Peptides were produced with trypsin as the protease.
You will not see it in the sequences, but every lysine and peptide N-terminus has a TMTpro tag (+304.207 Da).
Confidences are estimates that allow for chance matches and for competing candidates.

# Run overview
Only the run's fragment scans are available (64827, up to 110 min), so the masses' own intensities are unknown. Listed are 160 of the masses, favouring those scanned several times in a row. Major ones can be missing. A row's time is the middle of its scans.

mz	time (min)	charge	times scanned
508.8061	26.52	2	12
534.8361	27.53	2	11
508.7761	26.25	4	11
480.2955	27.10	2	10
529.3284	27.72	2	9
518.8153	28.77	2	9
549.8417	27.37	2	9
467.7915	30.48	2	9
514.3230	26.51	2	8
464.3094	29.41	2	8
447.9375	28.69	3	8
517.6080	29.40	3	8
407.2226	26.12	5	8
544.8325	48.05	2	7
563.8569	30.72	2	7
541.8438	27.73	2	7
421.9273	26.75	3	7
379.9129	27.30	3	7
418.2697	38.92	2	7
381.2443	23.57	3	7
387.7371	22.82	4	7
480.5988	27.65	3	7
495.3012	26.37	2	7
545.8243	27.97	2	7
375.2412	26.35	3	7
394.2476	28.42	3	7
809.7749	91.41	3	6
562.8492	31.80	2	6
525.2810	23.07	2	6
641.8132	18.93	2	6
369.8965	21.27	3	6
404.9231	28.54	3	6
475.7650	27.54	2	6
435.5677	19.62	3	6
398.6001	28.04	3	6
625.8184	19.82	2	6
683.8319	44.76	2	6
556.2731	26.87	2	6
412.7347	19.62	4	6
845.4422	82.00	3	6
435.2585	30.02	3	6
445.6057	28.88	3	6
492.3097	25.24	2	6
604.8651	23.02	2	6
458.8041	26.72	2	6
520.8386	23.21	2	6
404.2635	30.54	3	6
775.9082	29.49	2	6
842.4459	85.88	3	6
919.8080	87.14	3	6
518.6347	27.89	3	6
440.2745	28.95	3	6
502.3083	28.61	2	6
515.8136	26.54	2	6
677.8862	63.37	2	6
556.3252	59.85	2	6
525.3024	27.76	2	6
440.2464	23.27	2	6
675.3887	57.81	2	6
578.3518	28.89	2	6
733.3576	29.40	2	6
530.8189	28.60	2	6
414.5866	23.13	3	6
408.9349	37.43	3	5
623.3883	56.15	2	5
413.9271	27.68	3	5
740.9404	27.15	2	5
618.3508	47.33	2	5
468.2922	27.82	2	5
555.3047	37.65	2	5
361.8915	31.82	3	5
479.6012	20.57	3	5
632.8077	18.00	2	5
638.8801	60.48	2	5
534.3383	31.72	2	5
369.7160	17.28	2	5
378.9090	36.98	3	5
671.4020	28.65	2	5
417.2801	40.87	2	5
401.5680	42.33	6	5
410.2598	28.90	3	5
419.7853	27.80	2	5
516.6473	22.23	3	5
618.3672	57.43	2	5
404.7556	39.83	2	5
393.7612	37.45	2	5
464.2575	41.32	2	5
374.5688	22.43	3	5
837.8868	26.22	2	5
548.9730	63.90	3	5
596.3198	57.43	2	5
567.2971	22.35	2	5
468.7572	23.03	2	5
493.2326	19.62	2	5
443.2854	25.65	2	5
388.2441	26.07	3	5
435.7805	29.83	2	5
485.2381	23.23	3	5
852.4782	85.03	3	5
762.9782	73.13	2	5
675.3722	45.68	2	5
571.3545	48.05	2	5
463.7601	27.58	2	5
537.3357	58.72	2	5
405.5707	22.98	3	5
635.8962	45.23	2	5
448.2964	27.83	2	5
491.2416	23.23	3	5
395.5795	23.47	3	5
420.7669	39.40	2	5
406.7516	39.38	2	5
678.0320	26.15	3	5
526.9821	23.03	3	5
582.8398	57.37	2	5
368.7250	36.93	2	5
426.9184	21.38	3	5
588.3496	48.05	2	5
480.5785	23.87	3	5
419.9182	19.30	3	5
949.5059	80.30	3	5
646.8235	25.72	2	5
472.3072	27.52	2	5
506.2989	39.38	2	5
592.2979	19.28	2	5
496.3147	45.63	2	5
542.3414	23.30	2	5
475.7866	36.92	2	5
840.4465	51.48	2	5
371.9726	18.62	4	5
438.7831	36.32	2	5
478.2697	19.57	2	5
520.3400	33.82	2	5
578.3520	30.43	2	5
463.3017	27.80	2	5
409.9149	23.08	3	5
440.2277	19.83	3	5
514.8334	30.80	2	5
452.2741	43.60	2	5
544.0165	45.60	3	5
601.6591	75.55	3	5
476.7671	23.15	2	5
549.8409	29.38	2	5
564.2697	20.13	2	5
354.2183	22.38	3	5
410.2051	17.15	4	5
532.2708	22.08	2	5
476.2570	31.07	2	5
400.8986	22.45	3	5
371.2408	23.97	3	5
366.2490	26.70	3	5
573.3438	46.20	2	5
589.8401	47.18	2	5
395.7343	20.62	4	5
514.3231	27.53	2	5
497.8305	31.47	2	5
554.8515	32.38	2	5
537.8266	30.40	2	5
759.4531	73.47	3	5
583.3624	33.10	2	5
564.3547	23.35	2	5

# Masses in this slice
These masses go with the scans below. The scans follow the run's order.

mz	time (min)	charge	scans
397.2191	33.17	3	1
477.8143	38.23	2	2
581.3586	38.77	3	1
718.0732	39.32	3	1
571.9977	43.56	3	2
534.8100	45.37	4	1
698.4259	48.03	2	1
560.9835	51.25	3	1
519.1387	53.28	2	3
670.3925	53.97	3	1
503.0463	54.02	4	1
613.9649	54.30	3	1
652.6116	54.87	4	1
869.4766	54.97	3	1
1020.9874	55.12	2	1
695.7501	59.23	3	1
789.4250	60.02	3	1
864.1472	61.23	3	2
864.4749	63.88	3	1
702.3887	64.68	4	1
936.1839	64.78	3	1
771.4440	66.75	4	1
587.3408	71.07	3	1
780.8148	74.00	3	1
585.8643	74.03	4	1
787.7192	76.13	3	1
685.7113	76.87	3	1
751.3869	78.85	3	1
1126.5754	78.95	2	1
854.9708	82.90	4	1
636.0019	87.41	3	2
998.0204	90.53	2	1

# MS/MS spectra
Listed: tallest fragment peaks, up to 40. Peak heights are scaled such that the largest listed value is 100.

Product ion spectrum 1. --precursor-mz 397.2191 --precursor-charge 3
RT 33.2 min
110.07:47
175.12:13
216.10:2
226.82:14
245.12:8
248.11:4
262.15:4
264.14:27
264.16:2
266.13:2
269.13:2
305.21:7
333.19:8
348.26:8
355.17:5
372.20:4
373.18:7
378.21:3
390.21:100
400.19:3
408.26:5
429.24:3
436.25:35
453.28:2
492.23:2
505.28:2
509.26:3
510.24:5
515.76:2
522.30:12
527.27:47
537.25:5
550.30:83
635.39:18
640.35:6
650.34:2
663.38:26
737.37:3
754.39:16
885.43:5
Peak assignments:
| m/z | ion |
|---|---|
| 175.12 | y1 |
| 262.15 | y2 |
| 333.19 | y3 |
| 390.21 | y4 |
| 527.27 | y5 |
| 264.14 | y5^2+ |
| 640.35 | y6 |
| 754.39 | y7 |
| 436.25 | b1 |
| 550.30 | b2 |
| 663.38 | b3 |
| 429.24 | b5^2+ |
| 245.12 | y2-NH3 |
| 372.20 | y4-H2O |
| 373.18 | y4-NH3 |
| 509.26 | y5-H2O |
| 510.24 | y5-NH3 |
| 737.37 | y7-NH3 |
| 408.26 | a1 |
| 522.30 | a2 |
| 635.39 | a3 |
| 216.10 | internal GAS |
| 266.13 | internal HGA |
| 110.07 | imm(H) |
| 305.21 | cleaved tag |
Candidate: MNLHGASR, 99%

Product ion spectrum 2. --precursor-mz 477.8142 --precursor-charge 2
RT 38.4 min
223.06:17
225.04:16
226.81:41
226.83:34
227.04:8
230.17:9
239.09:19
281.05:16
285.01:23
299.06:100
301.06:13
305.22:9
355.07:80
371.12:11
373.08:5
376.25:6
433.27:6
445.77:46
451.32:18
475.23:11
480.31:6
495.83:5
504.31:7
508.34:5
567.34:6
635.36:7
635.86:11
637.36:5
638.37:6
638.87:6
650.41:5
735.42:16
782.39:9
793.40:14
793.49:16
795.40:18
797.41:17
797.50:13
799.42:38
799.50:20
Peak assignments: no assignments
Candidate: no reliable match

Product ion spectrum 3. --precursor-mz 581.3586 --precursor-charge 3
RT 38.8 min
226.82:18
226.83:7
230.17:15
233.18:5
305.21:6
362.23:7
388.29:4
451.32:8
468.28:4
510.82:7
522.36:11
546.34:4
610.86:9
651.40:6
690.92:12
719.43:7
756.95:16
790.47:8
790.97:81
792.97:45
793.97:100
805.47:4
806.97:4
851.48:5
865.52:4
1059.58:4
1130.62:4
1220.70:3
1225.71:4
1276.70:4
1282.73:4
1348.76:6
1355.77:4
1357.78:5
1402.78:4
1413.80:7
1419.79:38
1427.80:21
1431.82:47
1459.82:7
Peak assignments:
| m/z | ion |
|---|---|
| 451.32 | y1 |
| 522.36 | y2 |
| 651.40 | y3 |
| 851.48 | y5 |
| 690.92 | y7^2+ |
| 362.23 | b1 |
| 510.82 | b4^2+ |
| 546.34 | b5^2+ |
| 1220.70 | b6 |
| 610.86 | b6^2+ |
| 305.21 | cleaved tag |
Candidate: GPKEAEAK, 90%

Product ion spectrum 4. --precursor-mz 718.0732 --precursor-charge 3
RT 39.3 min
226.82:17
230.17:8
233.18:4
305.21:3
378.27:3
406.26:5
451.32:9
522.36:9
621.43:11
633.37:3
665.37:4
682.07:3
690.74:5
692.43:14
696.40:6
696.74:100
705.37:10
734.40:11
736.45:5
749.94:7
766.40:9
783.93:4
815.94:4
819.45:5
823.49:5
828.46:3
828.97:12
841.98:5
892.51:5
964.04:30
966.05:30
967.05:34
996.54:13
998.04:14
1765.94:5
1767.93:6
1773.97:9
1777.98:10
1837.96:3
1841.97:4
Peak assignments:
| m/z | ion |
|---|---|
| 451.32 | y1 |
| 522.36 | y2 |
| 621.43 | y3 |
| 736.45 | y4 |
| 823.49 | y5 |
| 692.43 | y7^2+ |
| 749.94 | y8^2+ |
| 406.26 | b1 |
| 665.37 | b6^2+ |
| 766.40 | b8^2+ |
| 815.94 | b9^2+ |
| 705.37 | b4-CH4SO |
| 378.27 | a1 |
| 696.74 | precursor-CH4SO^3+ |
| 305.21 | cleaved tag |
Candidate: TM[+15.9949]TDKQSDVAK, 99%

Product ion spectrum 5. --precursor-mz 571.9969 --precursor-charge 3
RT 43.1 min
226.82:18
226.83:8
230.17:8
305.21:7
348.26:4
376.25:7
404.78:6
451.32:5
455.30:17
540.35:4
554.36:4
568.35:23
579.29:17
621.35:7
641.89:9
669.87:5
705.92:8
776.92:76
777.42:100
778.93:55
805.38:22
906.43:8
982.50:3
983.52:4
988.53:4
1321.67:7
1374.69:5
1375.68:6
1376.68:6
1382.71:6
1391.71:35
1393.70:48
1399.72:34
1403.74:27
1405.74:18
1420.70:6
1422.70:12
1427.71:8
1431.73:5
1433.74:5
Peak assignments:
| m/z | ion |
|---|---|
| 579.29 | y4 |
| 805.38 | y6 |
| 906.43 | y7 |
| 669.87 | y8^2+ |
| 376.25 | b1 |
| 404.78 | b2^2+ |
| 455.30 | b3^2+ |
| 568.35 | b5^2+ |
| 641.89 | b6^2+ |
| 705.92 | b7^2+ |
| 348.26 | a1 |
| 305.21 | cleaved tag |
Candidate: AKTPEFQER, 99%

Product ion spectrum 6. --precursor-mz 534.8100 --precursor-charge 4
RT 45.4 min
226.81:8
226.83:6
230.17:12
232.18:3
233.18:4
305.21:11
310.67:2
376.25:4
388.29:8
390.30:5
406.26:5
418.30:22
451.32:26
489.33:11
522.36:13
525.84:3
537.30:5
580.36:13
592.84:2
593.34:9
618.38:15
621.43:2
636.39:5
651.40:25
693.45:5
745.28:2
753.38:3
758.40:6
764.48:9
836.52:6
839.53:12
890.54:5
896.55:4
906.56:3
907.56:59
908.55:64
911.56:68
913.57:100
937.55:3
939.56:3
Against scan 4, this peptide measures about 15.99 Da lighter. Shared peaks include that scan's b1, y1, y2 and y3. Shifted by that mass, divided by the ion's charge: that scan's b8^2+ to 758.40.
Peak assignments:
| m/z | ion |
|---|---|
| 451.32 | y1 |
| 522.36 | y2 |
| 621.43 | y3 |
| 406.26 | b1 |
| 537.30 | b2 |
| 753.38 | b4 |
| 593.34 | b5^2+ |
| 758.40 | b8^2+ |
| 305.21 | cleaved tag |
Candidate: TMTDKQSDVAK, 90%

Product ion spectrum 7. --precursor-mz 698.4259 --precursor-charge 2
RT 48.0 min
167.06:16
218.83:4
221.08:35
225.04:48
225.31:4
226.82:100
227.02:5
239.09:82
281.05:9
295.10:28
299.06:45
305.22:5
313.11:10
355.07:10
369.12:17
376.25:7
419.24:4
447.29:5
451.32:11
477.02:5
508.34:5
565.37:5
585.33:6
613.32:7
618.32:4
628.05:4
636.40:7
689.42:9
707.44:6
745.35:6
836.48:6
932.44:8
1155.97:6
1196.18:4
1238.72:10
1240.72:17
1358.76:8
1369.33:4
Peak assignments:
| m/z | ion |
|---|---|
| 451.32 | y1 |
| 508.34 | y2 |
| 565.37 | y3 |
| 636.40 | y4 |
| 707.44 | y5 |
| 836.48 | y6 |
| 376.25 | b1 |
| 447.29 | b2 |
| 689.42 | b4 |
| 305.22 | cleaved tag |
Candidate: AAIEAAGGK, 75%; or AALEAAGGK, 15%

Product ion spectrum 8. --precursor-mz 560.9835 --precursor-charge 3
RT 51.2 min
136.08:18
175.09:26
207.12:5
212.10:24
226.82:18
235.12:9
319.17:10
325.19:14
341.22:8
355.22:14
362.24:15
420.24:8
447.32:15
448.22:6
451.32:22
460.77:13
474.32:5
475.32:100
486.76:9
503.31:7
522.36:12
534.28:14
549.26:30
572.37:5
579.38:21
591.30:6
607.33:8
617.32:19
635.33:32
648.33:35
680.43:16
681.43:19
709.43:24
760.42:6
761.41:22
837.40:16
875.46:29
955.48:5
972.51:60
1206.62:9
Peak assignments:
| m/z | ion |
|---|---|
| 319.17 | y3 |
| 448.22 | y4 |
| 549.26 | y5 |
| 648.33 | y6 |
| 761.41 | y7 |
| 875.46 | y8 |
| 972.51 | y9 |
| 486.76 | y9^2+ |
| 1206.62 | y11 |
| 362.24 | b1 |
| 475.32 | b2 |
| 572.37 | b3 |
| 709.43 | b4 |
| 355.22 | b4^2+ |
| 460.77 | b6^2+ |
| 955.48 | y9-NH3 |
| 447.32 | a2 |
| 681.43 | a4 |
| 207.12 | internal PH-CO |
| 212.10 | internal PN |
| 235.12 | internal PH |
| 325.19 | internal PNI |
Candidate: GIPHPNIVTESGR, 99%

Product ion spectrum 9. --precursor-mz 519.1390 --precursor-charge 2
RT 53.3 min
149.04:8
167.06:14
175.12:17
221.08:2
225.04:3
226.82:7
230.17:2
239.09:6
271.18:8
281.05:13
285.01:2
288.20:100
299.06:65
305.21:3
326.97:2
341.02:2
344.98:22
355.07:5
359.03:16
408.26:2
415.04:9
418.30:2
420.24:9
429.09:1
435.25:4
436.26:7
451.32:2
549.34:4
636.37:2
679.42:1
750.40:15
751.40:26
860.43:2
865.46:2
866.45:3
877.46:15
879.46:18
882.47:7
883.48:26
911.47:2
Peak assignments: no assignments
Candidate: unassigned

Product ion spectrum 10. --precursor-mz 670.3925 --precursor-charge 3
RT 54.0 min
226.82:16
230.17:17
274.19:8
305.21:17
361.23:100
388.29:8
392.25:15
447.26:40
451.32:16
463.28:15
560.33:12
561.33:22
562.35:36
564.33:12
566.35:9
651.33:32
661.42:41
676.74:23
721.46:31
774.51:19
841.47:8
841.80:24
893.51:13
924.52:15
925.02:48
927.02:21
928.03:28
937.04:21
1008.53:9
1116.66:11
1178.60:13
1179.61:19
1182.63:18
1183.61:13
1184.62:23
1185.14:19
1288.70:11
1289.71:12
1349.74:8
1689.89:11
Peak assignments:
| m/z | ion |
|---|---|
| 451.32 | y1 |
| 721.46 | y3 |
| 361.23 | y3^2+ |
| 893.51 | y5 |
| 447.26 | y5^2+ |
| 1008.53 | y6 |
| 392.25 | b1 |
| 463.28 | b2 |
| 562.35 | b3 |
| 661.42 | b4 |
| 774.51 | b5 |
| 1116.66 | b8 |
| 1288.70 | b10 |
| 305.21 | cleaved tag |
| 1289.71 | b10 iso1 |
Candidate: SAVVIQVDGN[+0.9840]NRK, 99%

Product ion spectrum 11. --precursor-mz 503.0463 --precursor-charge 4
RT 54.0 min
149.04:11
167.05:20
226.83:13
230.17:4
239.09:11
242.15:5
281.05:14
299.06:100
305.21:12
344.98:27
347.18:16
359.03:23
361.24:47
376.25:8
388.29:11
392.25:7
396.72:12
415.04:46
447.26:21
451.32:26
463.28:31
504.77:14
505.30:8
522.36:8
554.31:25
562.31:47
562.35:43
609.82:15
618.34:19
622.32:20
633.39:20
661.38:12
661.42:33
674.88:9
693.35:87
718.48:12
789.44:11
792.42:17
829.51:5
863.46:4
The same neutral mass as scan 10, at another charge and at about the same time. Recurring here: that scan's b1, b2, b3, b4, y1, y3^2+ and y5^2+.
Peak assignments:
| m/z | ion |
|---|---|
| 451.32 | y1 |
| 361.24 | y3^2+ |
| 447.26 | y5^2+ |
| 504.77 | y6^2+ |
| 554.31 | y7^2+ |
| 618.34 | y8^2+ |
| 674.88 | y9^2+ |
| 392.25 | b1 |
| 463.28 | b2 |
| 562.35 | b3 |
| 661.42 | b4 |
| 609.82 | y8-NH3^2+ |
| 305.21 | cleaved tag |
Candidate: SAVVIQVDGN[+0.9840]NRK, 95%; or SAVVIQVDGNN[+0.9840]RK, 5%

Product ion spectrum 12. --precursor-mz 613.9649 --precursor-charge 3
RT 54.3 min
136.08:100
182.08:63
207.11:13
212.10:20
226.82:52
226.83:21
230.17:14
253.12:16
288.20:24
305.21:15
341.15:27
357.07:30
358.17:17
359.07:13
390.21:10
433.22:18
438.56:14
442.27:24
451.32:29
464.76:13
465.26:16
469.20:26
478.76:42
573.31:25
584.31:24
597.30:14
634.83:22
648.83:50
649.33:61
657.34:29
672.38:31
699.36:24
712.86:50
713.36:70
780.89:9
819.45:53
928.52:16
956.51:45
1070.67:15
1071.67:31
Peak assignments:
| m/z | ion |
|---|---|
| 182.08 | y1 |
| 253.12 | y2 |
| 442.27 | b1 |
| 573.31 | b2 |
| 672.38 | b3 |
| 819.45 | b4 |
| 956.51 | b5 |
| 478.76 | b5^2+ |
| 584.31 | b7^2+ |
| 648.83 | b8^2+ |
| 712.86 | b9^2+ |
| 928.52 | a5 |
| 212.10 | internal PN |
| 341.15 | internal PNE |
| 469.20 | internal PNEQ |
| 136.08 | imm(Y) |
| 305.21 | cleaved tag |
| 649.33 | b8^2+ iso1 |
| 713.36 | b9^2+ iso1 |
Candidate: HMVFHPNEQYAY, 99%

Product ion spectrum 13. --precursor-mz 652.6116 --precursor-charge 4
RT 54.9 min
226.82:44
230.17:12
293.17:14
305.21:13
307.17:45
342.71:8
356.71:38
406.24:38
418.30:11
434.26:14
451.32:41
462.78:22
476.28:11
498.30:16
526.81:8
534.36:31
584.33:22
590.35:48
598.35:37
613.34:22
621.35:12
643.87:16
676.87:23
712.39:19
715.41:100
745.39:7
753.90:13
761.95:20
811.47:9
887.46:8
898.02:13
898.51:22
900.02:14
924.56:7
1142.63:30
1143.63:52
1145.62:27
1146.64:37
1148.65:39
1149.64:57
Peak assignments:
| m/z | ion |
|---|---|
| 451.32 | y1 |
| 598.35 | y2 |
| 476.28 | b2 |
| 613.34 | b3 |
| 307.17 | b3^2+ |
| 356.71 | b4^2+ |
| 811.47 | b5 |
| 406.24 | b5^2+ |
| 924.56 | b6 |
| 462.78 | b6^2+ |
| 498.30 | b7^2+ |
| 526.81 | b8^2+ |
| 584.33 | b9^2+ |
| 676.87 | b11^2+ |
| 712.39 | b12^2+ |
| 534.36 | y2-CH4SO |
| 1149.64 | b9-H2O |
| 753.90 | b13-H2O^2+ |
| 305.21 | cleaved tag |
Candidate: NGHVVIAGDGQATLGNTVM[+15.9949]K selected as M+1, 99%

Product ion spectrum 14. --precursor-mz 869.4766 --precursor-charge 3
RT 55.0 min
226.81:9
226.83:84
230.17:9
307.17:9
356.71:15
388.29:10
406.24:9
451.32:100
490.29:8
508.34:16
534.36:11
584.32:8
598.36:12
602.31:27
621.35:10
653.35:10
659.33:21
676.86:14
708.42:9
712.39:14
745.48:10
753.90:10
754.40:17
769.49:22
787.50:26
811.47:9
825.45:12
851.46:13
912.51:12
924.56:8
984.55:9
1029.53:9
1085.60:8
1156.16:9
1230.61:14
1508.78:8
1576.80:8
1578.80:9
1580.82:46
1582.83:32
Peak assignments:
| m/z | ion |
|---|---|
| 451.32 | y1 |
| 598.36 | y2 |
| 912.51 | y5 |
| 307.17 | b3^2+ |
| 712.39 | b4 |
| 356.71 | b4^2+ |
| 811.47 | b5 |
| 406.24 | b5^2+ |
| 924.56 | b6 |
| 584.32 | b9^2+ |
| 676.86 | b11^2+ |
| 534.36 | y2-CH4SO |
| 1085.60 | y19-H2O^2+ |
| 753.90 | b13-H2O^2+ |
| 754.40 | b13-NH3^2+ |
Candidate: NGHVVIAGDGQATLGNTVM[+15.9949]K, 90%

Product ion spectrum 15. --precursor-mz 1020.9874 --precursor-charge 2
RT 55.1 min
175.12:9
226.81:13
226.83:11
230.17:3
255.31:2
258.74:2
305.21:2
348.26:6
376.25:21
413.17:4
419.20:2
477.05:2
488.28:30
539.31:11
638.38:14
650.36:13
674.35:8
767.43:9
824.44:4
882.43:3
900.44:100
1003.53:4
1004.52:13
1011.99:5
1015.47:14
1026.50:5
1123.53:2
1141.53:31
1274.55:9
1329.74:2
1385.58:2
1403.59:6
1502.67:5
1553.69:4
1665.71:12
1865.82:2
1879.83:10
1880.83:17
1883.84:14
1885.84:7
Peak assignments:
| m/z | ion |
|---|---|
| 175.12 | y1 |
| 488.28 | y4 |
| 674.35 | y6 |
| 900.44 | y8 |
| 1015.47 | y9 |
| 1274.55 | y12 |
| 1403.59 | y13 |
| 1502.67 | y14 |
| 1665.71 | y15 |
| 376.25 | b1 |
| 539.31 | b2 |
| 638.38 | b3 |
| 767.43 | b4 |
| 824.44 | b5 |
| 1026.50 | b7 |
| 1141.53 | b8 |
| 1553.69 | b12 |
| 882.43 | y8-H2O |
| 1385.58 | y13-H2O |
| 1123.53 | b8-H2O |
| 348.26 | a1 |
| 1011.99 | precursor-H2O^2+ |
| 413.17 | internal DPEA |
| 305.21 | cleaved tag |
Candidate: AYVEGSDDPEADLAER, 99%

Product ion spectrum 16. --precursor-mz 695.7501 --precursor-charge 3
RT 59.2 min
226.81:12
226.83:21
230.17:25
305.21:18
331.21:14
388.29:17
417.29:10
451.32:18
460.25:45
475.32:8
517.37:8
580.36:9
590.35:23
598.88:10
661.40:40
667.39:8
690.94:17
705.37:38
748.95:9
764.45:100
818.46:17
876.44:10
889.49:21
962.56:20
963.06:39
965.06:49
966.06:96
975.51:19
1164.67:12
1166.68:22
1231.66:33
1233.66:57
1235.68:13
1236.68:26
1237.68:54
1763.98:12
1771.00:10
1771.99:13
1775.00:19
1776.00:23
Peak assignments:
| m/z | ion |
|---|---|
| 451.32 | y1 |
| 580.36 | y2 |
| 667.39 | y3 |
| 764.45 | y4 |
| 598.88 | y5^2+ |
| 690.94 | y7^2+ |
| 475.32 | b2 |
| 590.35 | b3 |
| 705.37 | b4 |
| 818.46 | b5 |
| 889.49 | b6 |
| 661.40 | b7^2+ |
| 305.21 | cleaved tag |
Candidate: GLDDLAKPSEK, 99%

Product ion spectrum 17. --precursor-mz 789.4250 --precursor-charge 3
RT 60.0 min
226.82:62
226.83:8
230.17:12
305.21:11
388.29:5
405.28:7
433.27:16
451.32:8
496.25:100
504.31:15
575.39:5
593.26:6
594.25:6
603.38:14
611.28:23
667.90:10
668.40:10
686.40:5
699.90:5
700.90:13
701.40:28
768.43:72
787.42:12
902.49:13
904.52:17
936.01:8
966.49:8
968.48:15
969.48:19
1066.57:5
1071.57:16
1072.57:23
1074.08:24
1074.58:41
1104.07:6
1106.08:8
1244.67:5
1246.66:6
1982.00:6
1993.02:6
Peak assignments:
| m/z | ion |
|---|---|
| 496.25 | y4 |
| 611.28 | y5 |
| 968.48 | y8 |
| 700.90 | y9^2+ |
| 433.27 | b1 |
| 504.31 | b2 |
| 603.38 | b3 |
| 966.49 | b6 |
| 699.90 | b7^2+ |
| 936.01 | b11^2+ |
| 593.26 | y5-H2O |
| 594.25 | y5-NH3 |
| 902.49 | b6-CH4SO |
| 405.28 | a1 |
| 575.39 | a3 |
| 305.21 | cleaved tag |
Candidate: QAVTM[+15.9949]DKPFLN[+0.9840]AYSR, 99%

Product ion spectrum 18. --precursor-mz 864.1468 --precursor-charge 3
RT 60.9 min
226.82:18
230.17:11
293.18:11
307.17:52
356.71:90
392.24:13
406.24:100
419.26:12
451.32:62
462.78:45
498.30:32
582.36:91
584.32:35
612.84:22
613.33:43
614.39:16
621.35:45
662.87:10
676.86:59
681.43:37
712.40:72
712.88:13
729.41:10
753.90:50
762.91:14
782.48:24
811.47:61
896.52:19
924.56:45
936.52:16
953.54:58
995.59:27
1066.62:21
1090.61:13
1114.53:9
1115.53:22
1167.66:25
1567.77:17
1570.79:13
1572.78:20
Relative to scan 14, the neutral mass is about 15.99 Da lighter. The peaks in common include that scan's b3^2+, b4^2+, b5, b5^2+, b6, b9^2+, b11^2+ and y1. Moved by the same mass: scan 14's y2 to 582.36, y5 to 896.52.
Peak assignments:
| m/z | ion |
|---|---|
| 451.32 | y1 |
| 582.36 | y2 |
| 681.43 | y3 |
| 782.48 | y4 |
| 896.52 | y5 |
| 953.54 | y6 |
| 1066.62 | y7 |
| 419.26 | b1 |
| 613.33 | b3 |
| 307.17 | b3^2+ |
| 356.71 | b4^2+ |
| 811.47 | b5 |
| 406.24 | b5^2+ |
| 924.56 | b6 |
| 462.78 | b6^2+ |
| 995.59 | b7 |
| 498.30 | b7^2+ |
| 584.32 | b9^2+ |
| 612.84 | b10^2+ |
| 676.86 | b11^2+ |
| 762.91 | b13^2+ |
| 936.52 | y6-NH3 |
| 753.90 | b13-H2O^2+ |
Candidate: NGHVVIAGDGQATLGNTVMK, 99%

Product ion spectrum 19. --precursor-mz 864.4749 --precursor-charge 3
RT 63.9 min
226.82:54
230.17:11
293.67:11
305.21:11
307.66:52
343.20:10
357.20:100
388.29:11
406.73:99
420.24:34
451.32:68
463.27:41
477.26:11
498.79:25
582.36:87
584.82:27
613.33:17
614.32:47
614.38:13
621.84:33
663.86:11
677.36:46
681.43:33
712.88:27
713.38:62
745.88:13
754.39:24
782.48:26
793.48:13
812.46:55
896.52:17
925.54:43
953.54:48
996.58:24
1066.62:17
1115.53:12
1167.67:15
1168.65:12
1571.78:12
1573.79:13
Relative to scan 18, this peptide measures about 0.98 Da heavier. Shared peaks include scan 18's y1, y2, y3, y4, y5, y6 and y7. Moved by the same mass, divided by the ion's charge: that scan's b1 to 420.24, b3 to 614.32, b3^2+ to 307.66, b4^2+ to 357.20, b5 to 812.46.
Peak assignments:
| m/z | ion |
|---|---|
| 451.32 | y1 |
| 582.36 | y2 |
| 681.43 | y3 |
| 782.48 | y4 |
| 896.52 | y5 |
| 953.54 | y6 |
| 1066.62 | y7 |
| 1167.67 | y8 |
| 420.24 | b1 |
| 477.26 | b2 |
| 614.32 | b3 |
| 307.66 | b3^2+ |
| 713.38 | b4 |
| 357.20 | b4^2+ |
| 812.46 | b5 |
| 406.73 | b5^2+ |
| 925.54 | b6 |
| 463.27 | b6^2+ |
| 996.58 | b7 |
| 498.79 | b7^2+ |
| 584.82 | b9^2+ |
| 613.33 | b10^2+ |
| 677.36 | b11^2+ |
| 712.88 | b12^2+ |
| 754.39 | b13-H2O^2+ |
| 305.21 | cleaved tag |
Candidate: N[+0.9840]GHVVIAGDGQATLGNTVMK, 99%

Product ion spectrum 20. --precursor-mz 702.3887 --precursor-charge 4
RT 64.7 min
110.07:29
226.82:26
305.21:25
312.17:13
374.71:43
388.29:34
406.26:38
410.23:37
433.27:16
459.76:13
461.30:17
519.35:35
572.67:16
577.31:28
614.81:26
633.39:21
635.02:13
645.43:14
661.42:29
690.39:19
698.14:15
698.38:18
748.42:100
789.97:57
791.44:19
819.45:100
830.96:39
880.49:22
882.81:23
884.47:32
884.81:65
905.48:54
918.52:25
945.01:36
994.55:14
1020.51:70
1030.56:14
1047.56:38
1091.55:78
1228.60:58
Peak assignments:
| m/z | ion |
|---|---|
| 577.31 | y5 |
| 690.39 | y6 |
| 791.44 | y7 |
| 905.48 | y8 |
| 1020.51 | y9 |
| 1091.55 | y10 |
| 1228.60 | y11 |
| 614.81 | y11^2+ |
| 830.96 | y12^2+ |
| 880.49 | y13^2+ |
| 945.01 | y14^2+ |
| 994.55 | y15^2+ |
| 406.26 | b1 |
| 519.35 | b2 |
| 633.39 | b3 |
| 748.42 | b4 |
| 819.45 | b5 |
| 918.52 | b6 |
| 1047.56 | b7 |
| 789.97 | b9^2+ |
| 572.67 | b10^3+ |
| 312.17 | y3-NH3 |
| 698.14 | precursor-NH3^4+ |
| 661.42 | internal EVK |
| 110.07 | imm(H) |
| 305.21 | cleaved tag |
| 698.38 | precursor-NH3^4+ iso1 |
Candidate: TLNDAVEVKHADNTLTFGPR, 99%

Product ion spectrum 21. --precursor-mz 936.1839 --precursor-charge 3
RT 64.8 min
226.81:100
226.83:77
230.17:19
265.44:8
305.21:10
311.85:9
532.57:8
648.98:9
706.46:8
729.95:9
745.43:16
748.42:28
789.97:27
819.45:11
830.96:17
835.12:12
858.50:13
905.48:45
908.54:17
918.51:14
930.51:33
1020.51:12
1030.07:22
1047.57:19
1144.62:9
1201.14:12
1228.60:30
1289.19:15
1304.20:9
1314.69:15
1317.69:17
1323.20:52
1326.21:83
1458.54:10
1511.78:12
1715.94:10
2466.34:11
The same neutral mass as scan 20, at another charge and at about the same time. The peaks in common include that scan's b5, b6, b7, b9^2+, y8, y9, y11 and y12^2+.
Peak assignments:
| m/z | ion |
|---|---|
| 905.48 | y8 |
| 1020.51 | y9 |
| 1228.60 | y11 |
| 830.96 | y12^2+ |
| 1030.07 | y16^2+ |
| 1201.14 | y19^2+ |
| 748.42 | b4 |
| 819.45 | b5 |
| 918.51 | b6 |
| 1047.57 | b7 |
| 789.97 | b9^2+ |
| 858.50 | b10^2+ |
| 930.51 | precursor-NH3^3+ |
| 305.21 | cleaved tag |
Candidate: TLNDAVEVKHADNTLTFGPR, 99%

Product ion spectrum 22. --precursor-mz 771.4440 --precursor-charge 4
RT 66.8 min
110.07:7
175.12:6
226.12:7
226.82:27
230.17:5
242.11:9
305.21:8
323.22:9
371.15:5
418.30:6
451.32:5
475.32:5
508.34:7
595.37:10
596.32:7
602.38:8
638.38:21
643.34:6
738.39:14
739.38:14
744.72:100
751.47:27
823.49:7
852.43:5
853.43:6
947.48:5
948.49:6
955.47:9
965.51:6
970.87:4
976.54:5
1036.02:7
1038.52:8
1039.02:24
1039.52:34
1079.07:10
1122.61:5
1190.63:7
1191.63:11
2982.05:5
Peak assignments:
| m/z | ion |
|---|---|
| 451.32 | y1 |
| 508.34 | y2 |
| 595.37 | y3 |
| 823.49 | y5 |
| 110.07 | imm(H) |
| 305.21 | cleaved tag |
Candidate: TGTLTQDKIVLENHTDISGK, 60%

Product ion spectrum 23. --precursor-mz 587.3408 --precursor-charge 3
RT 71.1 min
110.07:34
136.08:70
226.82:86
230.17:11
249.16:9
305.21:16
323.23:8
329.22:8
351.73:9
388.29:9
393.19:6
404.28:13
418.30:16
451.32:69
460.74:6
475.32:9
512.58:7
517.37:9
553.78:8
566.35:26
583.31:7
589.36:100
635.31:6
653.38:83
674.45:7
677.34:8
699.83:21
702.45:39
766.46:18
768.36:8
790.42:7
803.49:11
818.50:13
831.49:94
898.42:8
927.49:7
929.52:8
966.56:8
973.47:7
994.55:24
Peak assignments:
| m/z | ion |
|---|---|
| 451.32 | y1 |
| 566.35 | y2 |
| 653.38 | y3 |
| 766.46 | y4 |
| 929.52 | y5 |
| 418.30 | b1 |
| 475.32 | b2 |
| 589.36 | b3 |
| 702.45 | b4 |
| 831.49 | b5 |
| 994.55 | b6 |
| 674.45 | a4 |
| 803.49 | a5 |
| 966.56 | a6 |
| 136.08 | imm(Y) |
| 305.21 | cleaved tag |
Candidate: IGNIEYISDK, 99%

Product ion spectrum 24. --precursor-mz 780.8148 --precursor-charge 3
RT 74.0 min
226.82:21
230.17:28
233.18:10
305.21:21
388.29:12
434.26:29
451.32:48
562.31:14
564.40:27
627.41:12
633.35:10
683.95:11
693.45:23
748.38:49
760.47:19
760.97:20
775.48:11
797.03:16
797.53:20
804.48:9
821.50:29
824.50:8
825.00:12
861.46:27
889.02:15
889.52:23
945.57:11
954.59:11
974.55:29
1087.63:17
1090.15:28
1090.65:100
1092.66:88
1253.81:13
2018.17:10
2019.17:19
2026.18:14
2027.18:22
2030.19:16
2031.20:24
Peak assignments:
| m/z | ion |
|---|---|
| 451.32 | y1 |
| 564.40 | y2 |
| 693.45 | y3 |
| 821.50 | y4 |
| 1253.81 | y5 |
| 627.41 | y5^2+ |
| 683.95 | y6^2+ |
| 797.03 | y8^2+ |
| 434.26 | b1 |
| 562.31 | b2 |
| 633.35 | b3 |
| 748.38 | b4 |
| 861.46 | b5 |
| 974.55 | b6 |
| 1087.63 | b7 |
| 760.47 | b8^2+ |
| 824.50 | b9^2+ |
| 889.02 | b10^2+ |
| 945.57 | b11^2+ |
| 804.48 | y4-NH3 |
| 305.21 | cleaved tag |
| 760.97 | b8^2+ iso1 |
| 797.53 | y8^2+ iso1 |
| 825.00 | b9^2+ iso1 |
| 889.52 | b10^2+ iso1 |
Candidate: EQADLLLKQELK, 99%

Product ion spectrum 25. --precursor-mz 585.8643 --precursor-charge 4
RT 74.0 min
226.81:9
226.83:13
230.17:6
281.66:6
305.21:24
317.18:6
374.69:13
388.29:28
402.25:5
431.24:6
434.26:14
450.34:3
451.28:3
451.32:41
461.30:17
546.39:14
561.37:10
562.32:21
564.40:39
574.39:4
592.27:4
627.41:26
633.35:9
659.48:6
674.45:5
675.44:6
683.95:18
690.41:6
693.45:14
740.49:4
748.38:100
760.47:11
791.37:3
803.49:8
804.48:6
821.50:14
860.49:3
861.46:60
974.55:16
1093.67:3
The same neutral mass as scan 24, at another charge and at about the same time. Recurring here: scan 24's b6, b8^2+, y1, y2, y3, y4, y5^2+ and y6^2+.
Peak assignments:
| m/z | ion |
|---|---|
| 451.32 | y1 |
| 564.40 | y2 |
| 693.45 | y3 |
| 821.50 | y4 |
| 627.41 | y5^2+ |
| 683.95 | y6^2+ |
| 740.49 | y7^2+ |
| 434.26 | b1 |
| 562.32 | b2 |
| 633.35 | b3 |
| 748.38 | b4 |
| 861.46 | b5 |
| 974.55 | b6 |
| 760.47 | b8^2+ |
| 546.39 | y2-H2O |
| 675.44 | y3-H2O |
| 803.49 | y4-H2O |
| 804.48 | y4-NH3 |
| 402.25 | y4-H2O^2+ |
| 561.37 | internal KQ |
| 659.48 | internal LLK |
| 674.45 | internal LKQ |
| 690.41 | internal KQE |
| 305.21 | cleaved tag |
Candidate: EQADLLLKQELK, 99%

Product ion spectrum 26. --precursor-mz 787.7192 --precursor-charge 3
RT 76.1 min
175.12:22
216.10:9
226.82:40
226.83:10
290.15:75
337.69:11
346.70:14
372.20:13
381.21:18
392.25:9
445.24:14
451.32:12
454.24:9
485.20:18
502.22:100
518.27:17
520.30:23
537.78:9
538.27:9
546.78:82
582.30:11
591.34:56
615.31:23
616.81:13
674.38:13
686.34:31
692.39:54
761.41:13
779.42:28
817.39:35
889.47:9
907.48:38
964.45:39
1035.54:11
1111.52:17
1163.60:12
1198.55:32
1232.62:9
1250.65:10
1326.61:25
Peak assignments:
| m/z | ion |
|---|---|
| 175.12 | y1 |
| 290.15 | y2 |
| 502.22 | y4 |
| 615.31 | y5 |
| 686.34 | y6 |
| 817.39 | y7 |
| 964.45 | y8 |
| 1111.52 | y9 |
| 1198.55 | y10 |
| 1326.61 | y12 |
| 392.25 | b1 |
| 520.30 | b3 |
| 591.34 | b4 |
| 692.39 | b5 |
| 779.42 | b6 |
| 907.48 | b7 |
| 1035.54 | b8 |
| 1163.60 | b10 |
| 485.20 | y4-NH3 |
| 674.38 | b5-H2O |
| 761.41 | b6-H2O |
| 889.47 | b7-H2O |
| 1232.62 | b11-H2O |
| 216.10 | internal SQ |
Candidate: SAGATSQQGASFFMAIPDDR, 99%

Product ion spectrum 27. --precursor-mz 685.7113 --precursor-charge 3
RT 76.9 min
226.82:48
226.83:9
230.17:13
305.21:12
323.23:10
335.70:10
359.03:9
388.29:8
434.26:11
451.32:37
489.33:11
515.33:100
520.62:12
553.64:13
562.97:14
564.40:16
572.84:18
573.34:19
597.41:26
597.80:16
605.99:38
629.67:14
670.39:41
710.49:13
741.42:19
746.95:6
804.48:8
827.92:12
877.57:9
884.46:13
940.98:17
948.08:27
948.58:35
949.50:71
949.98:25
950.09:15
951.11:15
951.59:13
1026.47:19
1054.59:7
Peak assignments:
| m/z | ion |
|---|---|
| 597.41 | y5 |
| 710.49 | y6 |
| 515.33 | y8^2+ |
| 572.84 | y9^2+ |
| 434.26 | b1 |
| 1026.47 | b6 |
| 827.92 | b11^2+ |
| 884.46 | b12^2+ |
| 305.21 | cleaved tag |
Candidate: Q[+0.9840]TFNDDYRIPVLIR, 90%; or QTFN[+0.9840]DDYRIPVLIR, 5%

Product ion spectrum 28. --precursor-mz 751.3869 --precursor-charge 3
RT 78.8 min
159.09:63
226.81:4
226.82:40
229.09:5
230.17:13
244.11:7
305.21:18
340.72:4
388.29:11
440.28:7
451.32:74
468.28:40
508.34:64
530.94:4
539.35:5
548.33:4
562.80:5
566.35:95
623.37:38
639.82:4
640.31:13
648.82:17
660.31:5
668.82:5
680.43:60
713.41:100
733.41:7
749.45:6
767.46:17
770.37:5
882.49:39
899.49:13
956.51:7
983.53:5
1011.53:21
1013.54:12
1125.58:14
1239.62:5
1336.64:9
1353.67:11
Peak assignments:
| m/z | ion |
|---|---|
| 451.32 | y1 |
| 566.35 | y2 |
| 713.41 | y3 |
| 899.49 | y4 |
| 956.51 | y5 |
| 1013.54 | y6 |
| 468.28 | b1 |
| 680.43 | b3 |
| 767.46 | b4 |
| 882.49 | b5 |
| 1011.53 | b6 |
| 1125.58 | b7 |
| 1239.62 | b8 |
| 1353.67 | b10 |
| 548.33 | y2-H2O |
| 749.45 | b4-H2O |
| 1336.64 | b10-NH3 |
| 440.28 | a1 |
| 539.35 | a2 |
| 983.53 | a6 |
| 229.09 | internal NN |
| 244.11 | internal GW |
| 159.09 | imm(W) |
| 305.21 | cleaved tag |
Candidate: YVLSDENNGGWFDK, 99%

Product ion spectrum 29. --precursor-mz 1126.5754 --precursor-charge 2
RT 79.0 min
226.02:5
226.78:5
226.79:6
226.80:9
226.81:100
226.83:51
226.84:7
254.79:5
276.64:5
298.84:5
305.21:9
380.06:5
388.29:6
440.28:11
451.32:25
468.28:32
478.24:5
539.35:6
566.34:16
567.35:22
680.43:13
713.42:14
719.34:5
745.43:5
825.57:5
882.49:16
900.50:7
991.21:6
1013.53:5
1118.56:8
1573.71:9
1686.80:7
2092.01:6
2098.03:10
Same neutral mass as scan 28, in a different charge state and at about the same time. Recurring here: that scan's b1, b3, b5, y1, y2, y3 and y6.
Peak assignments:
| m/z | ion |
|---|---|
| 451.32 | y1 |
| 566.34 | y2 |
| 713.42 | y3 |
| 1013.53 | y6 |
| 468.28 | b1 |
| 567.35 | b2 |
| 680.43 | b3 |
| 882.49 | b5 |
| 1686.80 | b12 |
| 440.28 | a1 |
| 539.35 | a2 |
| 305.21 | cleaved tag |
Candidate: YVLSDENNGGWFDK, 99%

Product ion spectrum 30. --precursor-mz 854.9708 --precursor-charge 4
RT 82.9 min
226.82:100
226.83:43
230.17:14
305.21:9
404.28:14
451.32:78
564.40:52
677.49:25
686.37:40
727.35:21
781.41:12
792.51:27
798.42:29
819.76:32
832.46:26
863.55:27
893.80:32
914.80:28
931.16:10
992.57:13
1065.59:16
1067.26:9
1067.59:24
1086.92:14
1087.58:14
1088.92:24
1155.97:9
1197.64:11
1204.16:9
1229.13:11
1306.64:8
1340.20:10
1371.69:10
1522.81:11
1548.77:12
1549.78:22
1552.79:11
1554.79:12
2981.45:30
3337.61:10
Peak assignments: no assignments
Candidate: unknown

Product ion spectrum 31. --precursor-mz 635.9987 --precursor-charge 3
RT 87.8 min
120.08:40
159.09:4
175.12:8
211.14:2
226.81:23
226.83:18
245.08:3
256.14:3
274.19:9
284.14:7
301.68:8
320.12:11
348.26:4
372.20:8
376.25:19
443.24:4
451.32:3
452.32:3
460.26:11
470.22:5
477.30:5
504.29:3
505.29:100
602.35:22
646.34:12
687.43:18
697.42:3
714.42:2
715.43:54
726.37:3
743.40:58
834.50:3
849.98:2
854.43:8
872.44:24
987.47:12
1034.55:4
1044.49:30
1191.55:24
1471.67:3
Peak assignments:
| m/z | ion |
|---|---|
| 175.12 | y1 |
| 274.19 | y2 |
| 460.26 | y3 |
| 646.34 | y4 |
| 743.40 | y5 |
| 372.20 | y5^2+ |
| 872.44 | y6 |
| 987.47 | y7 |
| 1044.49 | y8 |
| 1191.55 | y9 |
| 376.25 | b1 |
| 505.29 | b2 |
| 602.35 | b3 |
| 715.43 | b4 |
| 1034.55 | b7 |
| 443.24 | y3-NH3 |
| 726.37 | y5-NH3 |
| 854.43 | y6-H2O |
| 697.42 | b4-H2O |
| 348.26 | a1 |
| 477.30 | a2 |
| 687.43 | a4 |
| 211.14 | internal PL |
| 245.08 | internal DE |
| 256.14 | internal PW-CO |
| 284.14 | internal PW |
| 320.12 | internal FGD |
| 470.22 | internal PWW |
| 120.08 | imm(F) |
| 159.09 | imm(W) |
Candidate: AEPLFGDEPWWVR, 99%

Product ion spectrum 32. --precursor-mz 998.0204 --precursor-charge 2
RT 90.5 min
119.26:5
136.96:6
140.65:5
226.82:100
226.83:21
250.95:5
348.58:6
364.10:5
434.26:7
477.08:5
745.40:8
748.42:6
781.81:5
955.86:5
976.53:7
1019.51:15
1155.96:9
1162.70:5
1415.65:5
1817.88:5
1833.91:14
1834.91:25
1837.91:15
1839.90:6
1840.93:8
Peak assignments:
| m/z | ion |
|---|---|
| 1019.51 | y8 |
| 434.26 | b1 |
| 748.42 | b4 |
| 976.53 | b6 |
Candidate: EQSVIDLWESLSER, 60%

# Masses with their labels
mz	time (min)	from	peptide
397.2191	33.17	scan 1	MNLHGASR
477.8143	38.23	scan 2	unknown
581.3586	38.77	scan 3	GPKEAEAK
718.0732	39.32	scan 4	TM[+15.9949]TDKQSDVAK
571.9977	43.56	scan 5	AKTPEFQER
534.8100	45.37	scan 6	TMTDKQSDVAK
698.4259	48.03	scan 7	AAIEAAGGK (I or L uncertain)
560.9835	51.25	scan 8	GIPHPNIVTESGR
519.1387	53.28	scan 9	unknown
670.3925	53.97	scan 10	SAVVIQVDGN[+0.9840]NRK
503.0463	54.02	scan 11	SAVVIQVDGN[+0.9840]NRK (site uncertain)
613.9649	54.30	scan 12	HMVFHPNEQYAY
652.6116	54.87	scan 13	NGHVVIAGDGQATLGNTVM[+15.9949]K selected as M+1
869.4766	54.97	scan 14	NGHVVIAGDGQATLGNTVM[+15.9949]K
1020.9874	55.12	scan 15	AYVEGSDDPEADLAER
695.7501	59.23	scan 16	GLDDLAKPSEK
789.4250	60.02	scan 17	QAVTM[+15.9949]DKPFLN[+0.9840]AYSR
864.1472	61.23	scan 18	NGHVVIAGDGQATLGNTVMK
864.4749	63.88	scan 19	N[+0.9840]GHVVIAGDGQATLGNTVMK
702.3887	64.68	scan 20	TLNDAVEVKHADNTLTFGPR
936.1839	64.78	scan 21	TLNDAVEVKHADNTLTFGPR
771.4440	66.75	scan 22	TGTLTQDKIVLENHTDISGK (uncertain)
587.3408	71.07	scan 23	IGNIEYISDK
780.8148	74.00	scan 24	EQADLLLKQELK
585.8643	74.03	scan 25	EQADLLLKQELK
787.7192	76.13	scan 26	SAGATSQQGASFFMAIPDDR
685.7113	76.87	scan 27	Q[+0.9840]TFNDDYRIPVLIR (site uncertain)
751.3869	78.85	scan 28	YVLSDENNGGWFDK
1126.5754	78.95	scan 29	YVLSDENNGGWFDK
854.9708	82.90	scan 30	unknown
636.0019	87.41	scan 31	AEPLFGDEPWWVR
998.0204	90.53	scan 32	EQSVIDLWESLSER (uncertain)